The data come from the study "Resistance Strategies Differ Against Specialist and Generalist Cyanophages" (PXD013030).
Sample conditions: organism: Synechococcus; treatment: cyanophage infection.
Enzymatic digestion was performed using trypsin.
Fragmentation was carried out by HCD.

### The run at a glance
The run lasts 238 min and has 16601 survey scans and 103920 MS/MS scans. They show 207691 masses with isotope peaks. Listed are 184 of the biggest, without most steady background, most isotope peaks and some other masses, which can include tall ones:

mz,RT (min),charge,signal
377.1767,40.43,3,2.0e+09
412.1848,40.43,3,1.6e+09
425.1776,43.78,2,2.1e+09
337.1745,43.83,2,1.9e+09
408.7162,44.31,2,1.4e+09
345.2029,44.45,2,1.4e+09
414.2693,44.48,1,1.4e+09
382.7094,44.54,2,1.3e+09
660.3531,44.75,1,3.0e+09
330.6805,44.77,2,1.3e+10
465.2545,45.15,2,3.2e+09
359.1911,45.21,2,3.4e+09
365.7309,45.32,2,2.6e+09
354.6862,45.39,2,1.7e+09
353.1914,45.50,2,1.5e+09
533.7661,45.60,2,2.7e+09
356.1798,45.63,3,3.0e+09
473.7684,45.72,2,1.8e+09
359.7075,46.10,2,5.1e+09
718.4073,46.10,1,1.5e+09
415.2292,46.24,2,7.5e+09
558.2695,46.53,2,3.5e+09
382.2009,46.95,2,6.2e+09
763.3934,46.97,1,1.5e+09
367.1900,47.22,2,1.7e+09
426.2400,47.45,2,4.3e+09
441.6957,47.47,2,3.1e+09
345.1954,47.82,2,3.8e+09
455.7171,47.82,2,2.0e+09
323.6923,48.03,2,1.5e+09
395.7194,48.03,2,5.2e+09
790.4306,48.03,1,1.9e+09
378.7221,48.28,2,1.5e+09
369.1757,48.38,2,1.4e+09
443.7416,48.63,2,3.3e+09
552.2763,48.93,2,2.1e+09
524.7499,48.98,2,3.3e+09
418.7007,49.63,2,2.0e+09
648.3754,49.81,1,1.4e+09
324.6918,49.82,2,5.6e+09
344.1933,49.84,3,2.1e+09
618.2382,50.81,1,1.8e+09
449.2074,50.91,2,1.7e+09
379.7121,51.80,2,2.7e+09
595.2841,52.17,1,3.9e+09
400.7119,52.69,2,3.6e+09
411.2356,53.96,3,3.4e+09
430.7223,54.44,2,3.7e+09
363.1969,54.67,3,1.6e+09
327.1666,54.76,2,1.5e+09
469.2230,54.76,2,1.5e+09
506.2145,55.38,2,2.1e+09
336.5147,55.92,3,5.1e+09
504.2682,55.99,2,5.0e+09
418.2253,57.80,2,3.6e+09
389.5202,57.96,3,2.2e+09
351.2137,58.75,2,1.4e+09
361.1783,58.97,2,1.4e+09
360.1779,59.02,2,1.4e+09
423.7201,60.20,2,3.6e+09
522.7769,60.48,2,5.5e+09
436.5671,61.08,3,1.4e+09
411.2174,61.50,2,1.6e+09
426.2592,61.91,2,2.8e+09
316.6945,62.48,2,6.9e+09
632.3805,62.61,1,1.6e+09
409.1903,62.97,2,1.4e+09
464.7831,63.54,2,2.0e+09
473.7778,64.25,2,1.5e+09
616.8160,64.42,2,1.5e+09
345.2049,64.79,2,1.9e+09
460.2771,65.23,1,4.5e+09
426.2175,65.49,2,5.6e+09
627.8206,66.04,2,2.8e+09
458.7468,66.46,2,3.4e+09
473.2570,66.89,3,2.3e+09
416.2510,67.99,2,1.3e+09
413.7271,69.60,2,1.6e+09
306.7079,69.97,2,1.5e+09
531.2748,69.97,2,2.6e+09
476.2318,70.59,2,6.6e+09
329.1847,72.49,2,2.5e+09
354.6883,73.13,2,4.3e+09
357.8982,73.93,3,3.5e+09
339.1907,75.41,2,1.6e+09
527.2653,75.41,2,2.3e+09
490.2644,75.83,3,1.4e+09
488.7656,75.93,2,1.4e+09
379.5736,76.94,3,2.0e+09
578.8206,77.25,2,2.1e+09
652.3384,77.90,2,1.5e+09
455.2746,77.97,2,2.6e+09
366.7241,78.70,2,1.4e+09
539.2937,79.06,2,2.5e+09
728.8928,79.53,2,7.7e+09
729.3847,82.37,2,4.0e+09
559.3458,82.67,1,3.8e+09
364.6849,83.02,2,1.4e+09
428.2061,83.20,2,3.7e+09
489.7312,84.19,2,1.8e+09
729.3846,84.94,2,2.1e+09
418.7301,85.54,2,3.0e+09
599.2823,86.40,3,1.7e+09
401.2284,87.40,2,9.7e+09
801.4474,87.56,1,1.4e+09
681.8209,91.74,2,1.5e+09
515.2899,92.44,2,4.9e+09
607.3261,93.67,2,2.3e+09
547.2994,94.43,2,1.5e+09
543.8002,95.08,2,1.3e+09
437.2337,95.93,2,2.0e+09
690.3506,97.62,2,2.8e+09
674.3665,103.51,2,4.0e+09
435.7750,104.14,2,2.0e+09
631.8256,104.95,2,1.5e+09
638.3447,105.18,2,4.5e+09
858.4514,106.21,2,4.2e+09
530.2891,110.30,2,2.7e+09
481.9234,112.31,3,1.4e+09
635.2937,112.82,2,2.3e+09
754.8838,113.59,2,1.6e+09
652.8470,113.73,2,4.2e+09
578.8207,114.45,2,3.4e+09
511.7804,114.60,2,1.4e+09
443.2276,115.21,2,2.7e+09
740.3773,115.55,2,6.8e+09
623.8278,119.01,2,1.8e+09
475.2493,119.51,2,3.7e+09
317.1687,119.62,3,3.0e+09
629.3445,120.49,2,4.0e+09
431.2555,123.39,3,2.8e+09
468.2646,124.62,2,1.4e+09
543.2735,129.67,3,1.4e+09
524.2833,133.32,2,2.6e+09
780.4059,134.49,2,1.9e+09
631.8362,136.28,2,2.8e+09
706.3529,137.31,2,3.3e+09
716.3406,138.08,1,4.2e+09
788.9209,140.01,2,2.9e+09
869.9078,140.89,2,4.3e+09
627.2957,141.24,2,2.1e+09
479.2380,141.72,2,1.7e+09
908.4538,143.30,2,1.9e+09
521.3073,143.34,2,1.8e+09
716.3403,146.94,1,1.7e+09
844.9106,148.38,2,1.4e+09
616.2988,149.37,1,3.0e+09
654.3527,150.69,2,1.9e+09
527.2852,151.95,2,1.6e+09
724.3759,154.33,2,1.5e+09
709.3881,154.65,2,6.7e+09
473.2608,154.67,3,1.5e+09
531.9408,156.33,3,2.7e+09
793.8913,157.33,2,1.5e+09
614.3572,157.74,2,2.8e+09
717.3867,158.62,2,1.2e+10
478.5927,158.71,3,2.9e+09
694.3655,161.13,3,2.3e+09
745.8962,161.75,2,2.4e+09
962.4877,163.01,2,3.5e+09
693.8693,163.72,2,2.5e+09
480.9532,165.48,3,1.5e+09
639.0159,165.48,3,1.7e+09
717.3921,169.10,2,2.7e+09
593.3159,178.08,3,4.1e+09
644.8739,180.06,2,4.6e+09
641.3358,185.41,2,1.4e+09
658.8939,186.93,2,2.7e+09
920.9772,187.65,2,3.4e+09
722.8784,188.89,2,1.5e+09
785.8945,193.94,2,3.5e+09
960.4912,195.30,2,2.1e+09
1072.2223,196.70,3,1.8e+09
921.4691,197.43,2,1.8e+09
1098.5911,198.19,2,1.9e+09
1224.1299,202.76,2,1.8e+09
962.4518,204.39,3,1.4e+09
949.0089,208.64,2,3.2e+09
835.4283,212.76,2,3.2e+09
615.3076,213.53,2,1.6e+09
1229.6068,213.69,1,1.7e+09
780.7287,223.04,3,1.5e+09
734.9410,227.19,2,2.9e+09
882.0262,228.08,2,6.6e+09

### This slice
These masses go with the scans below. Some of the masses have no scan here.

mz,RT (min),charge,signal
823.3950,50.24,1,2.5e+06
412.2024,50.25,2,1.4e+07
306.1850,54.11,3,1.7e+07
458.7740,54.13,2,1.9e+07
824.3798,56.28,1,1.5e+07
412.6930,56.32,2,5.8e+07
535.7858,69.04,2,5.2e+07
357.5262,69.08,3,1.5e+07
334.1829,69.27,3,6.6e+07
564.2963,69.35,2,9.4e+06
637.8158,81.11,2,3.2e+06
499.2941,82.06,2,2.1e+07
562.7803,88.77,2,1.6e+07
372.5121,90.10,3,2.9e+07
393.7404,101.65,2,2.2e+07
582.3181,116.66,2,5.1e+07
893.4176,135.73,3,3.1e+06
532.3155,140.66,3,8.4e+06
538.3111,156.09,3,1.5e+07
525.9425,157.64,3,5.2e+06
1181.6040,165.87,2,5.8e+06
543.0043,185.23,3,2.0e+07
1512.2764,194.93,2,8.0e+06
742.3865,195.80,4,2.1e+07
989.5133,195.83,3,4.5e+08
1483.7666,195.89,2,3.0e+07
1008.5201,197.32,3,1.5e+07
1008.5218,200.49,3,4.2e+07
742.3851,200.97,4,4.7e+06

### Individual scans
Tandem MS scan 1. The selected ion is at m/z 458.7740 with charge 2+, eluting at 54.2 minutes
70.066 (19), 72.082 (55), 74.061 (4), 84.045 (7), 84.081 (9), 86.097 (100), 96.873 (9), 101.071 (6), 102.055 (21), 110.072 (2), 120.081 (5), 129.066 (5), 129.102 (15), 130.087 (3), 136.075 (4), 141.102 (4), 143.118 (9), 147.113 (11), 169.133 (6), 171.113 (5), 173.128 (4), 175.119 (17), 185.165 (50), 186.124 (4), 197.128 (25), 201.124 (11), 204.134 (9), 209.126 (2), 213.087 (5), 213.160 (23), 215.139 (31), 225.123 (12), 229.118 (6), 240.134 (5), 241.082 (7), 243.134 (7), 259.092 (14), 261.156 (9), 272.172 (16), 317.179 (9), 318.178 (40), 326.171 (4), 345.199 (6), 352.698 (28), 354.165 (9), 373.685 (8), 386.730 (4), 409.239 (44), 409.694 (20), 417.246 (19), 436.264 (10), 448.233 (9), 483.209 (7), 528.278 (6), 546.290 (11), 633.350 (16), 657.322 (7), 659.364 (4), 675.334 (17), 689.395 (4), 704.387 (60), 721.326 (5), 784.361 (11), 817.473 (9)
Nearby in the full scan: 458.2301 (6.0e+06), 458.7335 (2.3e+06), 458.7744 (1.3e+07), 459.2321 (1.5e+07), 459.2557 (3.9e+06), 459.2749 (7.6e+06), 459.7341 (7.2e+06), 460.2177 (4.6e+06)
Putative peptide: VLAK[Carbamidomethyl]C[Carbamidomethyl]LR
Confidence in the match: strong, 90%
Fragment assignments: y1 = 175.119, y3 = 448.233, y4 = 633.350, y4++ = 317.179, y5 = 704.387, y5++ = 352.698, y6 = 817.473, y6++ = 409.239, b2 = 213.160, a2 = 185.165, Imm-V = 72.082, Imm-L/I = 86.097

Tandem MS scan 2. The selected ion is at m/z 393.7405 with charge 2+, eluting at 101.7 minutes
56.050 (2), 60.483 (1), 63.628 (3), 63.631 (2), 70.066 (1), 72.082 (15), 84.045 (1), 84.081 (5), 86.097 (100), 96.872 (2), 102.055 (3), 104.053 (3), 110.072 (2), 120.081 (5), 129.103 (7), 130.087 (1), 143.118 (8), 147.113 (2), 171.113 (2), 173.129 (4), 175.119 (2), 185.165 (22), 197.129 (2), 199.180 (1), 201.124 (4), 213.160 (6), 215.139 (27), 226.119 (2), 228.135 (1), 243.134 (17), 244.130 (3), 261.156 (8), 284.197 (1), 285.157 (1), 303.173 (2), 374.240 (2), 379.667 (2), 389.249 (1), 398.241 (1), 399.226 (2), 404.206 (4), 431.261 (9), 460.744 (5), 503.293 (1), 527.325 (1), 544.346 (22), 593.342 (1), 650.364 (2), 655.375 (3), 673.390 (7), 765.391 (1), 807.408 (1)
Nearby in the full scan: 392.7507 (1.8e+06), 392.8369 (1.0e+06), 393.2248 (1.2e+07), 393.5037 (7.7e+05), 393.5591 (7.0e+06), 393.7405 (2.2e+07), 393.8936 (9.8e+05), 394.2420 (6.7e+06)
Putative peptide: LELGLNK
Confidence in the match: very strong, 99%
Fragment assignments: y1 = 147.113, y2 = 261.156, y3 = 374.240, y4 = 431.261, y5 = 544.346, y6 = 673.390, b2 = 243.134, y1-H2O = 129.103, y1-NH3 = 130.087, y2-NH3 = 244.130, y6-H2O = 655.375, a2 = 215.139, int LG-CO = 143.118, int LG = 171.113, int LN = 228.135, int LGL = 284.197, int GLN = 285.157, int LGLN = 398.241, Imm-E-H2O = 84.045, Imm-K-NH3 = 84.081, Imm-L/I = 86.097, Imm-E = 102.055

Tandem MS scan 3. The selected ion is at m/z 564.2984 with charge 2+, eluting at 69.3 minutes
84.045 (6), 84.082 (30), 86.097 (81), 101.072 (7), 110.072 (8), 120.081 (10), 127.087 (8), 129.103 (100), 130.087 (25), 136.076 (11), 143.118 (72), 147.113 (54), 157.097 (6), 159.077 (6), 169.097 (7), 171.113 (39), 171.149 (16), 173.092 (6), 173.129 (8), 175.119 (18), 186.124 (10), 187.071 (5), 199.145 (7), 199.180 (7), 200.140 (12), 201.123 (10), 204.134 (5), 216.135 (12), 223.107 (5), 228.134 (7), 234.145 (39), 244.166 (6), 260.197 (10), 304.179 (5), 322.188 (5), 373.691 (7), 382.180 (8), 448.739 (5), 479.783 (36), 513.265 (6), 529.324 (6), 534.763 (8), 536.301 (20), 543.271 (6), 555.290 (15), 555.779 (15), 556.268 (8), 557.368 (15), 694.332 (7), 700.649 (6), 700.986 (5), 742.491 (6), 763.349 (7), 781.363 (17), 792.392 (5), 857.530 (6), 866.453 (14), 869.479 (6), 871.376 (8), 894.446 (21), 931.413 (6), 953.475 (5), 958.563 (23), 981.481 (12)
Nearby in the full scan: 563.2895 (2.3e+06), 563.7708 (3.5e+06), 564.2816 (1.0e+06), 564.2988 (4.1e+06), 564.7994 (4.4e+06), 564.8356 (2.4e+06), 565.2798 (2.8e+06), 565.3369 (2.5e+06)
Putative peptide: [Carbamidomethyl]-RPGYYSLSK
Confidence in the match: very weak, 30%
Could also be: anything else (moderate, 70%)
Fragment assignments: y1 = 147.113, y2 = 234.145, b5 = 694.332, b6 = 781.363, b7 = 894.446, b8 = 981.481, y1-H2O = 129.103, y1-NH3 = 130.087, y2-H2O = 216.135, b6-H2O = 763.349, b6-H2O++ = 382.180, a7 = 866.453, precursor-H2O++ = 555.290, precursor-NH3++ = 555.779, Imm-K-NH3 = 84.082, Imm-L/I = 86.097, Imm-Y = 136.076

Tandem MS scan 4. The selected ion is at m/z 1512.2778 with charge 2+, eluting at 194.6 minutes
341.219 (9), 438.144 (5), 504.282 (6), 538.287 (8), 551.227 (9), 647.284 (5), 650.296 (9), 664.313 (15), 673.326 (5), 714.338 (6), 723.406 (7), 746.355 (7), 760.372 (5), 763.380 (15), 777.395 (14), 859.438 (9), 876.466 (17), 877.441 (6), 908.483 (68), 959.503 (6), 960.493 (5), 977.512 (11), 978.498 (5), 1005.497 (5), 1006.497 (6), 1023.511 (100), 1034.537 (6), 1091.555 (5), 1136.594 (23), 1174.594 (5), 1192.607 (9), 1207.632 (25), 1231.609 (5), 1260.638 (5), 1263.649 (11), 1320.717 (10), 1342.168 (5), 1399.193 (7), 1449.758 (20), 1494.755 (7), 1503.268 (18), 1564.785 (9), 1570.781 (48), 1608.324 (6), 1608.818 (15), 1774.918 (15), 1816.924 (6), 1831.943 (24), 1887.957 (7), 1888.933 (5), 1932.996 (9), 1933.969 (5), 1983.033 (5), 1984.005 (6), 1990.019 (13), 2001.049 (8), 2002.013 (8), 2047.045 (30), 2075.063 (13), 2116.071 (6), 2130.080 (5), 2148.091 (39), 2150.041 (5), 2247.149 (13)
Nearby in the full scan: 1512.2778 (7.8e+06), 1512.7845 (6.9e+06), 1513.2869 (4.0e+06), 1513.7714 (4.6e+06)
Putative peptide: LINYC[Carbamidomethyl]LVTGGTGPLDELAINGQK[Carboxymethyl]EVYK
Confidence in the match: moderate, 70%
Could also be: anything else (very weak, 30%)
Fragment assignments: y4 = 538.287, y8 = 1023.511, y9 = 1136.594, y10 = 1207.632, y11 = 1320.717, y12 = 1449.758, y13 = 1564.785, y15 = 1774.918, y16 = 1831.943, y17 = 1932.996, y18 = 1990.019, y19 = 2047.045, y20 = 2148.091, y21 = 2247.149, y23++ = 1260.638, y24++ = 1342.168, y25++ = 1399.193, b3 = 341.219, b4 = 504.282, b5 = 664.313, b6 = 777.395, b7 = 876.466, b8 = 977.512, b9 = 1034.537, b10 = 1091.555, b11 = 1192.607, b17 = 1816.924, b18 = 1887.957, b19 = 2001.049, y8-H2O = 1005.497, y20-H2O = 2130.080, b5-NH3 = 647.284, b6-NH3 = 760.372, b7-NH3 = 859.438, b8-H2O = 959.503, b8-NH3 = 960.493, b11-H2O = 1174.594, b12-H2O = 1231.609, b19-H2O = 1983.033, b19-NH3 = 1984.005, precursor-H2O++ = 1503.268, int NYC[Carbamidomethyl] = 438.144, int INYC[Carbamidomethyl] = 551.227

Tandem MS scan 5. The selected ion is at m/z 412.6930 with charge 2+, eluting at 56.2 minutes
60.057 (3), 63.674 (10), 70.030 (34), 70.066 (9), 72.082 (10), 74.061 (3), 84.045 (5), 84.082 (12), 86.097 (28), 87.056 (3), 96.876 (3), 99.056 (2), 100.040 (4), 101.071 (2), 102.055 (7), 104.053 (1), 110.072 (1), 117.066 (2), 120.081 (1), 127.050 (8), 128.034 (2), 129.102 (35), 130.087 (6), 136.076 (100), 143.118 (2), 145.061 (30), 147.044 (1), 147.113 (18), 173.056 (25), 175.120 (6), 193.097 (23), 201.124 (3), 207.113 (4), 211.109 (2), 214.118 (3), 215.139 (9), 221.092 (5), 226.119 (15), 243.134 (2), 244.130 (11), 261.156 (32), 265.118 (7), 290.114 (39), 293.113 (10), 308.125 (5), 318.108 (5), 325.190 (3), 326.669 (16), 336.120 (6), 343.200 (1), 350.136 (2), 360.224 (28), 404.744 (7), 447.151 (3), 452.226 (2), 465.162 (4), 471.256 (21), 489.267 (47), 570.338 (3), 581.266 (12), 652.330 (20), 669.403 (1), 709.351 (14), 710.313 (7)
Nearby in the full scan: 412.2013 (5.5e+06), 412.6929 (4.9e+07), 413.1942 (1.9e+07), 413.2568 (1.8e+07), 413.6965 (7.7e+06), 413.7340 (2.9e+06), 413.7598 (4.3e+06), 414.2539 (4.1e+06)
Putative peptide: N[Deamidated]GYEVNK
Confidence in the match: very strong, 99%
Fragment assignments: y1 = 147.113, y2 = 261.156, y3 = 360.224, y4 = 489.267, y5 = 652.330, y5++ = 326.669, y6 = 709.351, b2 = 173.056, b3 = 336.120, b4 = 465.162, y1-H2O = 129.102, y1-NH3 = 130.087, y2-NH3 = 244.130, y3-NH3 = 343.200, y4-H2O = 471.256, b3-H2O = 318.108, b4-H2O = 447.151, a2 = 145.061, a3 = 308.125, int GY-CO = 193.097, int VN = 214.118, int GY = 221.092, int YE-CO = 265.118, int YE = 293.113, int GYE = 350.136, Imm-V = 72.082, Imm-E-H2O = 84.045, Imm-K-NH3 = 84.082, Imm-N = 87.056, Imm-E = 102.055, Imm-Y = 136.076

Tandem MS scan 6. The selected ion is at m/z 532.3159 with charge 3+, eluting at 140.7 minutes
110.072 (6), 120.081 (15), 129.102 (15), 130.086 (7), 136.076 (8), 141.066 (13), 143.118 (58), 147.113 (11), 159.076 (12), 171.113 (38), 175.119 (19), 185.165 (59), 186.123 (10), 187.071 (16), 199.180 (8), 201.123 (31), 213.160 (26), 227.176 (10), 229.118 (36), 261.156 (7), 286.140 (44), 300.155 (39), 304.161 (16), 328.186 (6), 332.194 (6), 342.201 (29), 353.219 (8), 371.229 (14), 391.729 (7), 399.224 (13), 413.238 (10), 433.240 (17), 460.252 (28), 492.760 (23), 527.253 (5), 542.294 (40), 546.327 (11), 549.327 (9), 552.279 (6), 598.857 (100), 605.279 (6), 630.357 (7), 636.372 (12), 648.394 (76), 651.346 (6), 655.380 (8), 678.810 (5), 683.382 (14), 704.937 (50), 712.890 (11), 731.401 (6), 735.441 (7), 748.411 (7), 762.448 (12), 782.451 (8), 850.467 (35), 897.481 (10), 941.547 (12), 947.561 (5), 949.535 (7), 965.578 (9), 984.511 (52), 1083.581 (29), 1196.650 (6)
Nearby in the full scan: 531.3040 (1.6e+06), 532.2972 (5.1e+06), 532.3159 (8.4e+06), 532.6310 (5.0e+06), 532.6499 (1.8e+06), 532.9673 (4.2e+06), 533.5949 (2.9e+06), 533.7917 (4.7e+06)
Putative peptide: ADLVVRPLTVAGVER
Confidence in the match: very strong, 99%
Fragment assignments: y1 = 175.119, y2 = 304.161, y4 = 460.252, y6 = 630.357, y7 = 731.401, y9 = 941.547, y10++ = 549.327, y11++ = 598.857, y12++ = 648.394, y13++ = 704.937, y14++ = 762.448, b2 = 187.071, b3 = 300.155, b4 = 399.224, b9 = 965.578, b9-H2O = 947.561, a2 = 159.076, a4 = 371.229, int GVE = 286.140, int DLV = 328.186

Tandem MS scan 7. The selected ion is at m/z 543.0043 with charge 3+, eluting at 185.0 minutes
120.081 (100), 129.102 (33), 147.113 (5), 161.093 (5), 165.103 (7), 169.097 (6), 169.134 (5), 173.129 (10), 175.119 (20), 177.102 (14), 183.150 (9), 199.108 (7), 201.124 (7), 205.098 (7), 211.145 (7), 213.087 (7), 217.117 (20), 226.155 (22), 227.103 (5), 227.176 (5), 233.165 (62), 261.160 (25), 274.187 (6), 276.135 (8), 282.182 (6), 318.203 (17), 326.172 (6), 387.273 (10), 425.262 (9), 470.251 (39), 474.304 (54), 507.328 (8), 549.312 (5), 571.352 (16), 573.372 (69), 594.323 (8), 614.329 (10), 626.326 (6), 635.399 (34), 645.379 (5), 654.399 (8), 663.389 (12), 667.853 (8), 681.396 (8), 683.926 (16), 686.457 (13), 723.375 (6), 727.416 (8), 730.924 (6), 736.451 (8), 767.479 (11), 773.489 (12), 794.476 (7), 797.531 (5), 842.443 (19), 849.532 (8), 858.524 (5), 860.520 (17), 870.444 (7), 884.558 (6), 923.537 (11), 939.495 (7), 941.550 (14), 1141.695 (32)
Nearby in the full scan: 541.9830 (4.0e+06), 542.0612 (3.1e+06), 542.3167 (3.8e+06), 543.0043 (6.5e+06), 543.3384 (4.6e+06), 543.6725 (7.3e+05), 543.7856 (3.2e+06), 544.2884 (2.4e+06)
Putative peptide: LFPKPAISSIVSIVR
Confidence in the match: very strong, 99%
Fragment assignments: y1 = 175.119, y2 = 274.187, y3 = 387.273, y4 = 474.304, y5 = 573.372, y6 = 686.457, y7 = 773.489, y8 = 860.520, y11 = 1141.695, y11++ = 571.352, y12++ = 635.399, y13++ = 683.926, b2 = 261.160, b6 = 654.399, b7 = 767.479, b9 = 941.550, b9-H2O = 923.537, a2 = 233.165, int PA = 169.097, int IS-CO = 173.129, int IS = 201.124, int PK = 226.155, int PAI = 282.182, int PKPAI = 507.328, Imm-F = 120.081

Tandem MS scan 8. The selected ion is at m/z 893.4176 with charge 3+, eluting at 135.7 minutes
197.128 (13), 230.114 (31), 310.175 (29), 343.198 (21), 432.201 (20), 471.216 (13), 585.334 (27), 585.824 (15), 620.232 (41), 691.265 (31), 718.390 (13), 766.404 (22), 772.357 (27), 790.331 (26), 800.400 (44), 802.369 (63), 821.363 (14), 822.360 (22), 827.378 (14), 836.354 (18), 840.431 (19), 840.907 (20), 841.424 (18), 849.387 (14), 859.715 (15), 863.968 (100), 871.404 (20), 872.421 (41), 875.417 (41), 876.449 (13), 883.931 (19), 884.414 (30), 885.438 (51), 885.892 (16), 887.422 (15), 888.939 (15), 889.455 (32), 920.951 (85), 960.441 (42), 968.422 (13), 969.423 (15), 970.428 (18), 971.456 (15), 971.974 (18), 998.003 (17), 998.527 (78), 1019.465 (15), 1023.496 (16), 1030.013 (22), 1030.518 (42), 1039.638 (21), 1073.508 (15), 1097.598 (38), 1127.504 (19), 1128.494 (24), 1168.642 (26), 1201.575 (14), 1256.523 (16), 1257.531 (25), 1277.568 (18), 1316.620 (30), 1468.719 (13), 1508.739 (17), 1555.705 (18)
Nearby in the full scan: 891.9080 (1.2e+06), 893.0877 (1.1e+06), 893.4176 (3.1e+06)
Putative peptide: VPYEDMTPPPIEM[Oxidation]PARPEQGDYK picked at isotope +2
Confidence in the match: moderate, 75%
Could also be: anything else (very weak, 25%)
Fragment assignments: y2 = 310.175, y15++ = 872.421, y21+++ = 827.378, b2 = 197.128, b7 = 836.354, b10 = 1127.504

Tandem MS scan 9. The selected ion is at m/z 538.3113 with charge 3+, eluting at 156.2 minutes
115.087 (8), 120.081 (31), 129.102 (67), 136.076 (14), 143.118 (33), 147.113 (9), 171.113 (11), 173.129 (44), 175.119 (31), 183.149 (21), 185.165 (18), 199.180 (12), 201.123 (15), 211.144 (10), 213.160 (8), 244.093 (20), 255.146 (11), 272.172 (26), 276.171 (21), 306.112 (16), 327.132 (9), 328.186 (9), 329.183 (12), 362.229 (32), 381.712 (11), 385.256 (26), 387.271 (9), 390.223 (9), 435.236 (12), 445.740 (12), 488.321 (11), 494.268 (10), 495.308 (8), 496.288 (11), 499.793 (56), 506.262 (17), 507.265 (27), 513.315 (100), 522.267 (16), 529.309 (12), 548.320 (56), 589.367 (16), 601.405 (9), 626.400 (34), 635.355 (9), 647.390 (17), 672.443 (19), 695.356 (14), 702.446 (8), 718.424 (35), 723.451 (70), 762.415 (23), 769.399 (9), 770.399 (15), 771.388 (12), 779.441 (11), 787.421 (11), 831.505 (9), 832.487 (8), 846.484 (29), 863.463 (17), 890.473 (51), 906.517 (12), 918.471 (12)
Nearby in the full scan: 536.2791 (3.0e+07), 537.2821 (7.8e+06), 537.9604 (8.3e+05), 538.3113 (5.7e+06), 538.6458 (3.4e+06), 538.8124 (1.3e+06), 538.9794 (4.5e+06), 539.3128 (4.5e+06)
Putative peptide: SPLHLVDQPLQLPR
Confidence in the match: very strong, 99%
Fragment assignments: y1 = 175.119, y2 = 272.172, y3 = 385.256, y4 = 513.315, y5 = 626.400, y6 = 723.451, y6++ = 362.229, b4 = 435.236, b5 = 548.320, b6 = 647.390, b7 = 762.415, b7++ = 381.712, b8 = 890.473, b8++ = 445.740, b9++ = 494.268, y2-NH3 = 255.146, y4-H2O = 495.308, y4-NH3 = 496.288, int LVD = 328.186

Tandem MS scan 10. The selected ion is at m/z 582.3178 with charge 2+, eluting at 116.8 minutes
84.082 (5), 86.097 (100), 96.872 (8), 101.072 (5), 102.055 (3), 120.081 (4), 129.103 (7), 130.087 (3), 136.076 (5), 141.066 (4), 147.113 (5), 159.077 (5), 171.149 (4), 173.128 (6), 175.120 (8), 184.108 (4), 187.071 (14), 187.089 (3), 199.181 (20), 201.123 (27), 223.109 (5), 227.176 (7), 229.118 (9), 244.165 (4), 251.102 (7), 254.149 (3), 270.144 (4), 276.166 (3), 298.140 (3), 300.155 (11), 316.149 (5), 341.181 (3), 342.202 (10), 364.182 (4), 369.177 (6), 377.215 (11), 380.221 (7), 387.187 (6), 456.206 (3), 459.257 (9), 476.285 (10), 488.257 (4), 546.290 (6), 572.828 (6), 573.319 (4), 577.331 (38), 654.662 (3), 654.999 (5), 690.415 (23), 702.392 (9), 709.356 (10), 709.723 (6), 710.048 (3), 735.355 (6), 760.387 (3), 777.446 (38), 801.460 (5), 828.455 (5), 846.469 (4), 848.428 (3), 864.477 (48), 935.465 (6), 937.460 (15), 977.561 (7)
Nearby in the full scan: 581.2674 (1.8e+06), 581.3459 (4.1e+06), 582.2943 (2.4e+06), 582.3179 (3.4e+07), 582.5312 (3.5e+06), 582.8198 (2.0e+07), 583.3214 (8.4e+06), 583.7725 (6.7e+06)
Putative peptide: ADLSSLTVTTR
Confidence in the match: very strong, 99%
Fragment assignments: y1 = 175.120, y2 = 276.166, y3 = 377.215, y4 = 476.285, y5 = 577.331, y6 = 690.415, y7 = 777.446, y8 = 864.477, y9 = 977.561, b2 = 187.071, b3 = 300.155, b4 = 387.187, y4-NH3 = 459.257, y7-H2O++ = 380.221, y8-H2O = 846.469, b4-H2O = 369.177, b5-H2O = 456.206, a2 = 159.077, int LS-CO = 173.128, int LS = 201.123, int DL = 229.118, int DLS-H2O = 298.140, int DLS = 316.149, Imm-L/I = 86.097

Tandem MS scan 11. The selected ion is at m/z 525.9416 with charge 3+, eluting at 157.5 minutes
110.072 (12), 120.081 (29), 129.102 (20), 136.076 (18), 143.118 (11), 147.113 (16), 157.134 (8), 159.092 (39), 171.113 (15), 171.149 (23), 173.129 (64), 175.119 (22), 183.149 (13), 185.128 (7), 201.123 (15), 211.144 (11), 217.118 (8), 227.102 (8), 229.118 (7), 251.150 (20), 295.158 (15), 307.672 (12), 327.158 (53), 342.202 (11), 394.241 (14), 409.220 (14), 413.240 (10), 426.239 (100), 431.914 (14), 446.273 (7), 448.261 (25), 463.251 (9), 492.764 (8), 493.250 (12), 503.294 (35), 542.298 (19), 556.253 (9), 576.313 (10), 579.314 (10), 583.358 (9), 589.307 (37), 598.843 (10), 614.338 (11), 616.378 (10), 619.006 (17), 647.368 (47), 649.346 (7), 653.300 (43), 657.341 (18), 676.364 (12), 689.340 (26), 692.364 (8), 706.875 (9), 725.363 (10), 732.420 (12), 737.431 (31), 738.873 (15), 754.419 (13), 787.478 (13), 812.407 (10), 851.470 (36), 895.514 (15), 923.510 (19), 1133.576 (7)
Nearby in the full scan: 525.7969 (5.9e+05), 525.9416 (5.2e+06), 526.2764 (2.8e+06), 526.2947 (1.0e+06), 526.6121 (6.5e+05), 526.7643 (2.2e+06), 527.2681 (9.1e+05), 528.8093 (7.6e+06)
Putative peptide: VVDRLPGWPM[Oxidation]FSR
Confidence in the match: very strong, 99%
Fragment assignments: y1 = 175.119, y3 = 409.220, y4 = 556.253, y5++ = 327.158, y11++ = 689.340, y12++ = 738.873, b5 = 583.358, b7 = 737.431, b8 = 923.510, y5-CH4SO = 589.307, y5-CH4SO++ = 295.158, y11-CH4SO++ = 657.341, y12-CH4SO++ = 706.875, a2 = 171.149, a8 = 895.514, Imm-F = 120.081, Imm-W = 159.092

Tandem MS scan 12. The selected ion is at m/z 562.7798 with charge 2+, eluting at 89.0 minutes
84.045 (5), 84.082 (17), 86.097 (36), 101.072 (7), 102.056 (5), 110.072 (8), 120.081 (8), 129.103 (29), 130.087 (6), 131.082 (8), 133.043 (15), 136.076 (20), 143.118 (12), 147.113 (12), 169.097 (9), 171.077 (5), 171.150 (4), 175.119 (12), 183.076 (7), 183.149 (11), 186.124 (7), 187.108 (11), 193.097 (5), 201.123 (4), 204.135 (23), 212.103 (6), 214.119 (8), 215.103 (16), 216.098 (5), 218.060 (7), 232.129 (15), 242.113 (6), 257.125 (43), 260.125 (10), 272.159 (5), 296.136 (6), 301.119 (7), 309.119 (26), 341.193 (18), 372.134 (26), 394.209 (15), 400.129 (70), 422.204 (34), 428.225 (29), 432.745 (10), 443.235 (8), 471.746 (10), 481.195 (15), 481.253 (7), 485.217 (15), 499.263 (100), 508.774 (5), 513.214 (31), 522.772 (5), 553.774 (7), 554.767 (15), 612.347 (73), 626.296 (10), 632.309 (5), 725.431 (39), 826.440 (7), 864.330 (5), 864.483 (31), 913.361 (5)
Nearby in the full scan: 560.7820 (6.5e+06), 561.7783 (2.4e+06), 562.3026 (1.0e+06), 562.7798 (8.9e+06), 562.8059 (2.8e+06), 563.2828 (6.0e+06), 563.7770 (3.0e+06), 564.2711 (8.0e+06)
Putative peptide: [Gln->pyro-Glu]-QAGC[Carbamidomethyl]LIASHGK
Confidence in the match: very strong, 99%
Fragment assignments: y1 = 147.113, y2 = 204.135, y3 = 341.193, y4 = 428.225, y5 = 499.263, y6 = 612.347, y7 = 725.431, y8++ = 443.235, y9++ = 471.746, b2 = 183.076, b4 = 400.129, b5 = 513.214, b6 = 626.296, y1-H2O = 129.103, y1-NH3 = 130.087, y2-H2O = 186.124, y2-NH3 = 187.108, y5-H2O = 481.253, a1 = 84.045, a3 = 212.103, a4 = 372.134, a5 = 485.217, precursor-H2O++ = 553.774, int GC[Carbamidomethyl] = 218.060, int IAS = 272.159, int ASH = 296.136, Imm-K-NH3 = 84.082, Imm-L/I = 86.097, Imm-Q = 101.072, Imm-H = 110.072, Imm-C(cam) = 133.043

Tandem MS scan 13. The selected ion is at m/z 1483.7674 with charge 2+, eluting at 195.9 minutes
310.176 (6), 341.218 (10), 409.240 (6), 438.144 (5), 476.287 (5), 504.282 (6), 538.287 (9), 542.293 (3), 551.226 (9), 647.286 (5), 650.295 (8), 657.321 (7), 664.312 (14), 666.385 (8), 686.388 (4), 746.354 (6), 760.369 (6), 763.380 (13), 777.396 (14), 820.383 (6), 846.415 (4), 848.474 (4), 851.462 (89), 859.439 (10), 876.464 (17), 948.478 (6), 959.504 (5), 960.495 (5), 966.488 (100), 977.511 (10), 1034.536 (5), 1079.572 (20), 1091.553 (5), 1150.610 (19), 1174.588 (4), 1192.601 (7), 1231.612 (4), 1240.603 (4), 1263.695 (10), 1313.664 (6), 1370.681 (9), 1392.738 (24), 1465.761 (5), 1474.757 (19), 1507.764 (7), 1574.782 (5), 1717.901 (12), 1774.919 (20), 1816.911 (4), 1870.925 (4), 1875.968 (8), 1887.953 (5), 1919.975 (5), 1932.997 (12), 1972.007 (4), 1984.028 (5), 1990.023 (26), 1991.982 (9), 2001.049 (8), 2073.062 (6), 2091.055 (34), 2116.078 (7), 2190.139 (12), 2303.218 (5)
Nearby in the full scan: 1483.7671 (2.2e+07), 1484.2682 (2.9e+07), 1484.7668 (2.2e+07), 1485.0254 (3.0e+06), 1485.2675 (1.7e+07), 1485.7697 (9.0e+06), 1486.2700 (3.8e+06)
Putative peptide: LINYC[Carbamidomethyl]LVTGGTGPLDELAIN[Deamidated]GQKEVYK
Confidence in the match: very strong, 99%
Fragment assignments: y2 = 310.176, y3 = 409.240, y4 = 538.287, y5 = 666.385, y7 = 851.462, y8 = 966.488, y9 = 1079.572, y10 = 1150.610, y11 = 1263.695, y12 = 1392.738, y13 = 1507.764, y15 = 1717.901, y16 = 1774.919, y17 = 1875.968, y18 = 1932.997, y19 = 1990.023, y20 = 2091.055, y21 = 2190.139, y22 = 2303.218, y24++ = 1313.664, y25++ = 1370.681, b3 = 341.218, b4 = 504.282, b5 = 664.312, b6 = 777.396, b7 = 876.464, b8 = 977.511, b9 = 1034.536, b10 = 1091.553, b11 = 1192.601, b15 = 1574.782, b17 = 1816.911, b18 = 1887.953, b19 = 2001.049, b20 = 2116.078, y8-H2O = 948.478, y19-H2O = 1972.007, y20-H2O = 2073.062, b5-NH3 = 647.286, b6-NH3 = 760.369, b8-H2O = 959.504, b11-H2O = 1174.588, b12-H2O = 1231.612, b18-NH3 = 1870.925, a4 = 476.287, a7 = 848.474, precursor-H2O++ = 1474.757, int NYC[Carbamidomethyl] = 438.144, int INYC[Carbamidomethyl] = 551.226

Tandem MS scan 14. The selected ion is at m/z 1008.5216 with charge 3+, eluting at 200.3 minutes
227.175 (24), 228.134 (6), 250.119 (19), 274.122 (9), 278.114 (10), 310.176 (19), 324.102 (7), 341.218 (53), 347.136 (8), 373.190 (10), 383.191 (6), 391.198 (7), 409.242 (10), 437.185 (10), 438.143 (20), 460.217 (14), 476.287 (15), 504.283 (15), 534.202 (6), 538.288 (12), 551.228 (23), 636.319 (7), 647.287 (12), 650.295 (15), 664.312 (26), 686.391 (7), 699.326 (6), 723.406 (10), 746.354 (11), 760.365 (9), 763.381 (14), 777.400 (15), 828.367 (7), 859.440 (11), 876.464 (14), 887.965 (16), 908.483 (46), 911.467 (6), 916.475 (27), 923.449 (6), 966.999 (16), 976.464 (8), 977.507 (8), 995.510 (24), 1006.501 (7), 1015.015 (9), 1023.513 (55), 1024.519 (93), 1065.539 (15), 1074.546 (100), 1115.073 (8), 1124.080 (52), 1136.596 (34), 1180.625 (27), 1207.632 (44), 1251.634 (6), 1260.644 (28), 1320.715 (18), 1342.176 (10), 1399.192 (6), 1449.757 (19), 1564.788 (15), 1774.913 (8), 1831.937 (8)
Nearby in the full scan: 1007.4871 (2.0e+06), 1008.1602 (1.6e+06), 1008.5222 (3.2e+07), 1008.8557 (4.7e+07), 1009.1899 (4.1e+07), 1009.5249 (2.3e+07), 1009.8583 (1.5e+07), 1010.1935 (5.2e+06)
Compared with scan 13, this peptide measures about 57.02 Da heavier. The peaks in common include that scan's b4, b5, b6, b7, b8, y2, y3 and y4. Shifted by that mass: scan 13's y8 to 1023.513, y9 to 1136.596, y10 to 1207.632, y11 to 1320.715, y12 to 1449.757.
Putative peptide: LINYC[Carbamidomethyl]LVTGGTGPLDELAINGQK[Carboxymethyl]EVYK
Confidence in the match: moderate, 70%
Could also be: anything else (very weak, 30%)
Fragment assignments: y2 = 310.176, y3 = 409.242, y4 = 538.288, y8 = 1023.513, y9 = 1136.596, y10 = 1207.632, y11 = 1320.715, y12 = 1449.757, y13 = 1564.788, y15 = 1774.913, y15++ = 887.965, y16 = 1831.937, y16++ = 916.475, y17++ = 966.999, y18++ = 995.510, y20++ = 1074.546, y21++ = 1124.080, y22++ = 1180.625, y23++ = 1260.644, y24++ = 1342.176, y25++ = 1399.192, b2 = 227.175, b3 = 341.218, b4 = 504.283, b5 = 664.312, b6 = 777.400, b7 = 876.464, b8 = 977.507, y19-H2O++ = 1015.015, y20-H2O++ = 1065.539, y21-H2O++ = 1115.073, y23-H2O++ = 1251.634, b5-NH3 = 647.287, b6-NH3 = 760.365, b7-NH3 = 859.440, a4 = 476.287, a5 = 636.319, int IN = 228.134, int NY-CO = 250.119, int C[Carbamidomethyl]L = 274.122, int NY = 278.114, int YC[Carbamidomethyl] = 324.102, int C[Carbamidomethyl]LV = 373.190, int GPLD = 383.191, int INY = 391.198, int YC[Carbamidomethyl]L = 437.185, int NYC[Carbamidomethyl] = 438.143, int INYC[Carbamidomethyl] = 551.228

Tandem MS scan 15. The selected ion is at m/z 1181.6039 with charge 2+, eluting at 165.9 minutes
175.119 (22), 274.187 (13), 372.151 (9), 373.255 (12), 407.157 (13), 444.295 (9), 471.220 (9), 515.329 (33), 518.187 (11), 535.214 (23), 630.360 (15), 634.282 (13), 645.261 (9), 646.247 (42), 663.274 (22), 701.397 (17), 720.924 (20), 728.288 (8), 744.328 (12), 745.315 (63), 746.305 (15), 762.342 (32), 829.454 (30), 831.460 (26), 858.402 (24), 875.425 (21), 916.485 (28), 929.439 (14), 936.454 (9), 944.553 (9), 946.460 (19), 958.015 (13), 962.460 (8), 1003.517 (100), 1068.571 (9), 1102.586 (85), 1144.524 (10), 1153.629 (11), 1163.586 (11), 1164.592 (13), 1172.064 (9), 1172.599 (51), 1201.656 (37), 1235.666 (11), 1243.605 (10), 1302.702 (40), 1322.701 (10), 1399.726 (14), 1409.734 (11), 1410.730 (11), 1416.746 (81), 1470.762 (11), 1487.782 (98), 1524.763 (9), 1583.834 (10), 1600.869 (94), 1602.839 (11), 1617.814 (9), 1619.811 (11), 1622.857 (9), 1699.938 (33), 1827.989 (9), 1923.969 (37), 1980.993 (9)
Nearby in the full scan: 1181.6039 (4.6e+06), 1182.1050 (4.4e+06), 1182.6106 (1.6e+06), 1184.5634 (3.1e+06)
Putative peptide: QYDQQVLANTVVSSGAADAAVVR
Confidence in the match: very strong, 99%
Fragment assignments: y1 = 175.119, y2 = 274.187, y3 = 373.255, y4 = 444.295, y5 = 515.329, y6 = 630.360, y7 = 701.397, y9 = 829.454, y10 = 916.485, y11 = 1003.517, y12 = 1102.586, y13 = 1201.656, y14 = 1302.702, y15 = 1416.746, y16 = 1487.782, y17 = 1600.869, y18 = 1699.938, y19 = 1827.989, b3 = 407.157, b4 = 535.214, b5 = 663.274, b6 = 762.342, b7 = 875.425, b8 = 946.460, y15-NH3 = 1399.726, y16-NH3 = 1470.762, y17-NH3 = 1583.834, b4-NH3 = 518.187, b5-H2O = 645.261, b5-NH3 = 646.247, b6-H2O = 744.328, b6-NH3 = 745.315, b7-NH3 = 858.402, b8-NH3 = 929.439, b10-NH3 = 1144.524, b11-NH3 = 1243.605, precursor-H2O++ = 1172.599, int DQQ = 372.151, int DQQV = 471.220

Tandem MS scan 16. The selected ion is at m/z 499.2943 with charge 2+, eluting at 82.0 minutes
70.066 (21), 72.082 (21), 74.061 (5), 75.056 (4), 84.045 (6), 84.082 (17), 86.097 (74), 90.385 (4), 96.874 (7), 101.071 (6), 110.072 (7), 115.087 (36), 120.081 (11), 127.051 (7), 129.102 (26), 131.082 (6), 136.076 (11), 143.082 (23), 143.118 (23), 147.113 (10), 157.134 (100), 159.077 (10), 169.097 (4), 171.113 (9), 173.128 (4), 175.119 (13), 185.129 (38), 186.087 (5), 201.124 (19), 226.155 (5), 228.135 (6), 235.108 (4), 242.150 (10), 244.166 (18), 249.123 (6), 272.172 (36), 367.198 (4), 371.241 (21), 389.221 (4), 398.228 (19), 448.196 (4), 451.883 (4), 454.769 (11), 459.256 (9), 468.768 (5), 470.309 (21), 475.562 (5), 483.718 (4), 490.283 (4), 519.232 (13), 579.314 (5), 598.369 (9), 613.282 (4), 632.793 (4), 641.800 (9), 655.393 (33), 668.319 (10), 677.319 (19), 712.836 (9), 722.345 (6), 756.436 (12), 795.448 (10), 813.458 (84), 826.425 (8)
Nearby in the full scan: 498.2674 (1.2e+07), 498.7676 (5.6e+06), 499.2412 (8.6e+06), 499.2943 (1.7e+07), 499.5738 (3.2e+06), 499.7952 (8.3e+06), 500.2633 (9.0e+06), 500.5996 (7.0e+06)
Putative peptide: ALGTGQVVPR
Confidence in the match: very strong, 99%
Fragment assignments: y1 = 175.119, y2 = 272.172, y3 = 371.241, y4 = 470.309, y5 = 598.369, y6 = 655.393, y7 = 756.436, y8 = 813.458, b2 = 185.129, b3 = 242.150, y8-H2O = 795.448, y8-H2O++ = 398.228, y9-H2O++ = 454.769, a2 = 157.134, precursor-H2O++ = 490.283, int GT-CO = 131.082, int LG-CO = 143.118, int GT = 159.077, int LG = 171.113, int GQ = 186.087, int QV = 228.135, Imm-P = 70.066, Imm-V = 72.082, Imm-T = 74.061, Imm-Q-NH3 = 84.045, Imm-L/I = 86.097, Imm-Q = 101.071

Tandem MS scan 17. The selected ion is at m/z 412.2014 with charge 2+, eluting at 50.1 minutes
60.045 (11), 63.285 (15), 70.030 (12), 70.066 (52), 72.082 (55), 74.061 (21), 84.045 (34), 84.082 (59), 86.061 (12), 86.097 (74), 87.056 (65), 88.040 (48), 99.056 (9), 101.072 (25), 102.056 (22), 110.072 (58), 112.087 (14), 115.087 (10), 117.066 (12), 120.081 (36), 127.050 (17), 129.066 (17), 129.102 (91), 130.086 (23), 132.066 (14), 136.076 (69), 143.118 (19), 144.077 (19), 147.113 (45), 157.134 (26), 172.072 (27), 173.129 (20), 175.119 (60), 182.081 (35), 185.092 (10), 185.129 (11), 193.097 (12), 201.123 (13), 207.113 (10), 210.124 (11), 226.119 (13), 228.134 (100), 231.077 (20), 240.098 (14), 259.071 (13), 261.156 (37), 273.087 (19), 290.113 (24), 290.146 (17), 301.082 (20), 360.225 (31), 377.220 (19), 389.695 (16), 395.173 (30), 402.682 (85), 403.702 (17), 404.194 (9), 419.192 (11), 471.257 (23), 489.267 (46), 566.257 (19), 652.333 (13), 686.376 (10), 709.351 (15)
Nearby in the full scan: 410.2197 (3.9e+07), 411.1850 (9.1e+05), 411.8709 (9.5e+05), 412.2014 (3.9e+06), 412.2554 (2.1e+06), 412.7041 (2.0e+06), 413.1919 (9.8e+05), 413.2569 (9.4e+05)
Relative to scan 5, the neutral mass is about 0.98 Da lighter. Shared peaks include scan 5's y1, y2, y3, y4, y5 and y6. Moved by the same mass: scan 5's b2 to 172.072.
Putative peptide: NGYEVNK
Confidence in the match: very strong, 99%
Fragment assignments: y1 = 147.113, y2 = 261.156, y3 = 360.225, y4 = 489.267, y5 = 652.333, y6 = 709.351, b2 = 172.072, y1-H2O = 129.102, y1-NH3 = 130.086, y4-H2O = 471.257, a1 = 87.056, a2 = 144.077, Imm-V = 72.082, Imm-E-H2O = 84.045, Imm-K-NH3 = 84.082, Imm-E = 102.056, Imm-Y = 136.076

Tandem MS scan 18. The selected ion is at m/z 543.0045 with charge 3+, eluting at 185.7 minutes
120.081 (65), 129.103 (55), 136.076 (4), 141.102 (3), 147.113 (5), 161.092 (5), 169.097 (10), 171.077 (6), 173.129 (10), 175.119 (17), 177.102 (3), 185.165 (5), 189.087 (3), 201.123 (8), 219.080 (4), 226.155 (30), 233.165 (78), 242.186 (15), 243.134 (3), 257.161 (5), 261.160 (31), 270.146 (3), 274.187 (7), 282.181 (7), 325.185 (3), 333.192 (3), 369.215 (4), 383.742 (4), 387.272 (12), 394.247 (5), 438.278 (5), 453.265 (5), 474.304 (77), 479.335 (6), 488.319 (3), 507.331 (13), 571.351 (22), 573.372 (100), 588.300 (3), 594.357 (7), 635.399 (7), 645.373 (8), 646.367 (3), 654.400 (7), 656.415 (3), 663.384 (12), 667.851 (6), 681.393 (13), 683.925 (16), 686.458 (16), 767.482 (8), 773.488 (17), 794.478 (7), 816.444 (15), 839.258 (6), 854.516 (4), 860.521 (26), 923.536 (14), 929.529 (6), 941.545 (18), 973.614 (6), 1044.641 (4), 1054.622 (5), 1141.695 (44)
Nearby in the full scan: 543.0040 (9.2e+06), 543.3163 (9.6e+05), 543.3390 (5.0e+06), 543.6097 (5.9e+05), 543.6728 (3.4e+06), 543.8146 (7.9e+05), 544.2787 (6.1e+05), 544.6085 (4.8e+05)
Same precursor as scan 7. Recurring here: scan 7's y5, y6, y7, y8, y11, y11++, y12++ and y13++.
Putative peptide: LFPKPAISSIVSIVR
Confidence in the match: very strong, 99%
Fragment assignments: y1 = 175.119, y2 = 274.187, y3 = 387.272, y4 = 474.304, y5 = 573.372, y6 = 686.458, y7 = 773.488, y8 = 860.521, y9 = 973.614, y10 = 1044.641, y11 = 1141.695, y11++ = 571.351, y12++ = 635.399, y13++ = 683.925, b2 = 261.160, b6 = 654.400, b7 = 767.482, b8 = 854.516, b9 = 941.545, b10 = 1054.622, y2-NH3 = 257.161, b9-H2O = 923.536, a2 = 233.165, int PA-CO = 141.102, int PA = 169.097, int IS-CO = 173.129, int IS = 201.123, int PK = 226.155, int PAI = 282.181, int PAIS = 369.215, int PKPA = 394.247, int PKPAI = 507.331, Imm-F = 120.081

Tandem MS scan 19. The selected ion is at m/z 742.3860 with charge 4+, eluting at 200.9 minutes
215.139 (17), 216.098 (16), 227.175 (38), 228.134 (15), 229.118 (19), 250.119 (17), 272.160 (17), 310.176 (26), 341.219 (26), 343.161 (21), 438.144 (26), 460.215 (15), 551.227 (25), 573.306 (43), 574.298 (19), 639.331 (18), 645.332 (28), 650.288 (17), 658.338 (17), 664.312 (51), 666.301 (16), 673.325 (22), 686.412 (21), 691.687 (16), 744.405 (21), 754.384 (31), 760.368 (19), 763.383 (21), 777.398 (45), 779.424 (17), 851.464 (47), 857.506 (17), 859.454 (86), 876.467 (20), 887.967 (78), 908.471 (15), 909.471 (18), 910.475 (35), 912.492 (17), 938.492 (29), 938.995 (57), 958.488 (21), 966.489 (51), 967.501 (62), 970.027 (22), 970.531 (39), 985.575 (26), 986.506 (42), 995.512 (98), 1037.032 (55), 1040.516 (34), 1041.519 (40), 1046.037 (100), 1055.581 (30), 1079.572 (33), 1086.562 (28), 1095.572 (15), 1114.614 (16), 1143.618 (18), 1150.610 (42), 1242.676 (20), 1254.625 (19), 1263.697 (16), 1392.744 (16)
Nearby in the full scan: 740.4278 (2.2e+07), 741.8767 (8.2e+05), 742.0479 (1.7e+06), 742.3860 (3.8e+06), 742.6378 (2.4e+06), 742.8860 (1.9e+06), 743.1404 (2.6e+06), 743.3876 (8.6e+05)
Same neutral mass as scan 13, at another charge, but 5 min later. Shared peaks include that scan's b7, y2, y7, y8, y9, y10, y11 and y12.
Putative peptide: LINYC[Carbamidomethyl]LVTGGTGPLDELAIN[Deamidated]GQKEVYK
Confidence in the match: very strong, 99%
Fragment assignments: y2 = 310.176, y7 = 851.464, y8 = 966.489, y9 = 1079.572, y10 = 1150.610, y11 = 1263.697, y12 = 1392.744, y13++ = 754.384, y15++ = 859.454, y15+++ = 573.306, y16++ = 887.967, y17++ = 938.492, y19++ = 995.512, y20++ = 1046.037, y21++ = 1095.572, b2 = 227.175, b3 = 341.219, b5 = 664.312, b6 = 777.398, b7 = 876.467, y18-NH3++ = 958.488, y19-H2O++ = 986.506, y20-H2O++ = 1037.032, y21-H2O++ = 1086.562, b6-NH3 = 760.368, int TGG = 216.098, int IN = 228.134, int LD = 229.118, int NYC[Carbamidomethyl] = 438.144, int INYC[Carbamidomethyl] = 551.227, y17++ isotope = 938.995, y8 isotope = 967.501

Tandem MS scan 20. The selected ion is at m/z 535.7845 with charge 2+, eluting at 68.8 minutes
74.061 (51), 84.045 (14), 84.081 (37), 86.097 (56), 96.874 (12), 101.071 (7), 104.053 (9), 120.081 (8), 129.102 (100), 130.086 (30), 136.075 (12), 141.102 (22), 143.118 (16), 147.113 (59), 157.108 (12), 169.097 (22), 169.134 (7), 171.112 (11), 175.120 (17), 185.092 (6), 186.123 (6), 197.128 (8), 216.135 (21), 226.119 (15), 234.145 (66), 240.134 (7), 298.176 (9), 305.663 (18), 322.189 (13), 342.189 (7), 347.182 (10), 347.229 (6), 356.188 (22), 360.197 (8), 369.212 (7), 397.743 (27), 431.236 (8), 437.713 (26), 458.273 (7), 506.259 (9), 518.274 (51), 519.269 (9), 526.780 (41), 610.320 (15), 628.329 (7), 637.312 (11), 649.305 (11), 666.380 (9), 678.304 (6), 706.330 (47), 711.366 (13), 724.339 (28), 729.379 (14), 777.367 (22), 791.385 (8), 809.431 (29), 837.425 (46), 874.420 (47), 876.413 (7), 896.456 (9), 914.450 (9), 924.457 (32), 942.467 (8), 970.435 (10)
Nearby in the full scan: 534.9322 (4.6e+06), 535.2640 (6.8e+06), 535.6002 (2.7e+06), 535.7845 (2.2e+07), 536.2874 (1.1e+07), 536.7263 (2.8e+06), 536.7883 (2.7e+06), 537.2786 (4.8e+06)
Putative peptide: RPGYYSLSK
Confidence in the match: very strong, 99%
Fragment assignments: y1 = 147.113, y2 = 234.145, y3 = 347.229, b5 = 637.312, b6 = 724.339, b7 = 837.425, b8 = 924.457, y1-H2O = 129.102, y1-NH3 = 130.086, y2-H2O = 216.135, y8-H2O = 896.456, b6-H2O = 706.330, a7 = 809.431, precursor-H2O++ = 526.780, Imm-K-NH3 = 84.081, Imm-L/I = 86.097, Imm-Y = 136.075

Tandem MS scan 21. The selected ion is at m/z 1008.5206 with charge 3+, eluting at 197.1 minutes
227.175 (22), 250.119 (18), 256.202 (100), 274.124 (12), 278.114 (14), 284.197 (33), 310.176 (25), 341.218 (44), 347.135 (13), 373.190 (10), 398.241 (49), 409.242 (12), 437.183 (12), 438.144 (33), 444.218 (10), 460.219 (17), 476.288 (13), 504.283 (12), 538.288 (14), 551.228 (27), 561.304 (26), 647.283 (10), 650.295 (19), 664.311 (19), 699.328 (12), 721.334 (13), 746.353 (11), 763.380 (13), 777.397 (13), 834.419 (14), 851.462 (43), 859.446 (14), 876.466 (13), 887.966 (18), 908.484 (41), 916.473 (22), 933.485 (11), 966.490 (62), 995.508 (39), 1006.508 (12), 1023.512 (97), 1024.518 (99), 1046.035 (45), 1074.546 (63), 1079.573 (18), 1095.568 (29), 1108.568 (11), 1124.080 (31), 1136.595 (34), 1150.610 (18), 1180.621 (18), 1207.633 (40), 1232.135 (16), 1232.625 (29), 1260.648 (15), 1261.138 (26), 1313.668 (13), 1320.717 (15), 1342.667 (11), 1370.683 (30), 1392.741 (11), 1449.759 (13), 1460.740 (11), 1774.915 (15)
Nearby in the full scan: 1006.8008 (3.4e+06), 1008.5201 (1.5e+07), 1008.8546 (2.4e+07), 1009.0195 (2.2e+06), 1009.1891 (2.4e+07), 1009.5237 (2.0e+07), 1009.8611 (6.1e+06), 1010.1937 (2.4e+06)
Putative peptide: LINYC[Carbamidomethyl]LVTGGTGPLDELAINGQK[Carboxymethyl]EVYK
Confidence in the match: very weak, 30%
Could also be: anything else (moderate, 70%)
Fragment assignments: y2 = 310.176, y3 = 409.242, y4 = 538.288, y8 = 1023.512, y9 = 1136.595, y10 = 1207.633, y11 = 1320.717, y12 = 1449.759, y15 = 1774.915, y15++ = 887.966, y16++ = 916.473, y18++ = 995.508, y20++ = 1074.546, y21++ = 1124.080, y22++ = 1180.621, y23++ = 1260.648, b2 = 227.175, b3 = 341.218, b4 = 504.283, b5 = 664.311, b6 = 777.397, b7 = 876.466, b5-NH3 = 647.283, b7-NH3 = 859.446, a4 = 476.288, int C[Carbamidomethyl]LV = 373.190, int YC[Carbamidomethyl]L = 437.183, int NYC[Carbamidomethyl] = 438.144, int INYC[Carbamidomethyl] = 551.228, y8 isotope = 1024.518

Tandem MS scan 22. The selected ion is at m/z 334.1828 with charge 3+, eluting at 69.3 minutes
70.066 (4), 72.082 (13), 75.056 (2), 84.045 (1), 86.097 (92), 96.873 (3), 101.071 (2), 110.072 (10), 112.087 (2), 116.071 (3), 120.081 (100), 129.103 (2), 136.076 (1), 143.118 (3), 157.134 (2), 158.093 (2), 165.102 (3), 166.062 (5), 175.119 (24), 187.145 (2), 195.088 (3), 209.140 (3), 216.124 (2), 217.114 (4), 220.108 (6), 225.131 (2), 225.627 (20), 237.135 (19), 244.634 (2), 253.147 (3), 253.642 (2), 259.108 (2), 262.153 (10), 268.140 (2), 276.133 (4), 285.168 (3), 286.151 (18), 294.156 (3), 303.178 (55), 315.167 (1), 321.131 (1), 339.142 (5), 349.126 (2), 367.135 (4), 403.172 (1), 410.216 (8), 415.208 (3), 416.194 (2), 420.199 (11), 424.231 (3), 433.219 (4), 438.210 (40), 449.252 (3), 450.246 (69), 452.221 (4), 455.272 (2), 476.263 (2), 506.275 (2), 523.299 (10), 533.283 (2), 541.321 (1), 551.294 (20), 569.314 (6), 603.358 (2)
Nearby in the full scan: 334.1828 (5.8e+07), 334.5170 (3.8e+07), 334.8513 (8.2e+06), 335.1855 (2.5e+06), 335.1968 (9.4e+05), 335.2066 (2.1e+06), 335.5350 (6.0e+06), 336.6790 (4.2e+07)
Putative peptide: VHGSGLFQR
Confidence in the match: very strong, 99%
Fragment assignments: y1 = 175.119, y2 = 303.178, y3 = 450.246, y3++ = 225.627, b2 = 237.135, b3 = 294.156, b5 = 438.210, b6 = 551.294, y1-NH3 = 158.093, y2-H2O = 285.168, y2-NH3 = 286.151, y3-NH3 = 433.219, y3-NH3++ = 217.114, b5-H2O = 420.199, b6-H2O = 533.283, a2 = 209.140, a5 = 410.216, a6 = 523.299, int HG = 195.088, int FQ = 276.133, int GSGL = 315.167, int HGSG = 339.142, Imm-V = 72.082, Imm-Q-NH3 = 84.045, Imm-L/I = 86.097, Imm-Q = 101.071, Imm-H = 110.072, Imm-R-NH3 = 112.087, Imm-F = 120.081

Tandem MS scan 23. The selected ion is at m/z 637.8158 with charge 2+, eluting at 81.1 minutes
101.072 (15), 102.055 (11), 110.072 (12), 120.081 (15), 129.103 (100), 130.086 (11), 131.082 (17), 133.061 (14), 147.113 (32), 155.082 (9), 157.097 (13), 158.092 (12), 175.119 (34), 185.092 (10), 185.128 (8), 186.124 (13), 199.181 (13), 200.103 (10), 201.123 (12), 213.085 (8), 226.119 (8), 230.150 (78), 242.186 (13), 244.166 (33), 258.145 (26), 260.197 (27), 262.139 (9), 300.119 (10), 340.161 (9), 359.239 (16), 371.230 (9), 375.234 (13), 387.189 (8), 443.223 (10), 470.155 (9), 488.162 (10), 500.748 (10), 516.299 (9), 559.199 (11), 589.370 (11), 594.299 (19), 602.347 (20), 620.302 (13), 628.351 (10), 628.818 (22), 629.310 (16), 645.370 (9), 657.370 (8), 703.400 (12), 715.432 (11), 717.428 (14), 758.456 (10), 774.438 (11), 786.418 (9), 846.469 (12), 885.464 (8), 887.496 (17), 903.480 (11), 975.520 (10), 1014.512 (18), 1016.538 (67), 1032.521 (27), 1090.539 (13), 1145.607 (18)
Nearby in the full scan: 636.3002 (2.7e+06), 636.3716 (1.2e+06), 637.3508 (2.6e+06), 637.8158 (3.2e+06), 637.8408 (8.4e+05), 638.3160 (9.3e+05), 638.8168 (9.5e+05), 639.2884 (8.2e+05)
Putative peptide: SPDEEQTLVTR
Confidence in the match: very strong, 99%
Fragment assignments: y1 = 175.119, y3 = 375.234, y5 = 589.370, y6 = 717.428, y7 = 846.469, y8 = 975.520, y9 = 1090.539, y10++ = 594.299, b2 = 185.092, b3 = 300.119, y1-NH3 = 158.092, a2 = 157.097, Imm-Q = 101.072, Imm-E = 102.055

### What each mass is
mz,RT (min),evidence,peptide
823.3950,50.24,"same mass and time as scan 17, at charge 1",NGYEVNK
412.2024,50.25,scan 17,NGYEVNK
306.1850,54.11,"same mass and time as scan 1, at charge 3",VLAK[Carbamidomethyl]C[Carbamidomethyl]LR
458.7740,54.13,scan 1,VLAK[Carbamidomethyl]C[Carbamidomethyl]LR
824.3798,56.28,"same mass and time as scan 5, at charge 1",N[Deamidated]GYEVNK
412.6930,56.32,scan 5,N[Deamidated]GYEVNK
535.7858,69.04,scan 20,RPGYYSLSK
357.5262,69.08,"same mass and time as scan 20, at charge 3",RPGYYSLSK
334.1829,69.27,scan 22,VHGSGLFQR
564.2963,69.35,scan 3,[Carbamidomethyl]-RPGYYSLSK (only a guess)
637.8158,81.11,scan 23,SPDEEQTLVTR
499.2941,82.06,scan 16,ALGTGQVVPR
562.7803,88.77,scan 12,[Gln->pyro-Glu]-QAGC[Carbamidomethyl]LIASHGK
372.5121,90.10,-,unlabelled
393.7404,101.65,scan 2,LELGLNK
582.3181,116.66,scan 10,ADLSSLTVTTR
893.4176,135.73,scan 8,VPYEDMTPPPIEM[Oxidation]PARPEQGDYK picked at isotope +2 (uncertain)
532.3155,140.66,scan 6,ADLVVRPLTVAGVER
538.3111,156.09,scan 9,SPLHLVDQPLQLPR
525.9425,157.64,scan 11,VVDRLPGWPM[Oxidation]FSR
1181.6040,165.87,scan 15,QYDQQVLANTVVSSGAADAAVVR
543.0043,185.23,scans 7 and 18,LFPKPAISSIVSIVR
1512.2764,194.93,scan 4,LINYC[Carbamidomethyl]LVTGGTGPLDELAINGQK[Carboxymethyl]EVYK (uncertain)
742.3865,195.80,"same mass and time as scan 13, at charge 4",LINYC[Carbamidomethyl]LVTGGTGPLDELAIN[Deamidated]GQKEVYK
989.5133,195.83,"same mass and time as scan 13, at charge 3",LINYC[Carbamidomethyl]LVTGGTGPLDELAIN[Deamidated]GQKEVYK
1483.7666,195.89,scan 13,LINYC[Carbamidomethyl]LVTGGTGPLDELAIN[Deamidated]GQKEVYK
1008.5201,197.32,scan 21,LINYC[Carbamidomethyl]LVTGGTGPLDELAINGQK[Carboxymethyl]EVYK (only a guess)
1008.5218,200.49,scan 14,LINYC[Carbamidomethyl]LVTGGTGPLDELAINGQK[Carboxymethyl]EVYK (uncertain)
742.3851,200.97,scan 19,LINYC[Carbamidomethyl]LVTGGTGPLDELAIN[Deamidated]GQKEVYK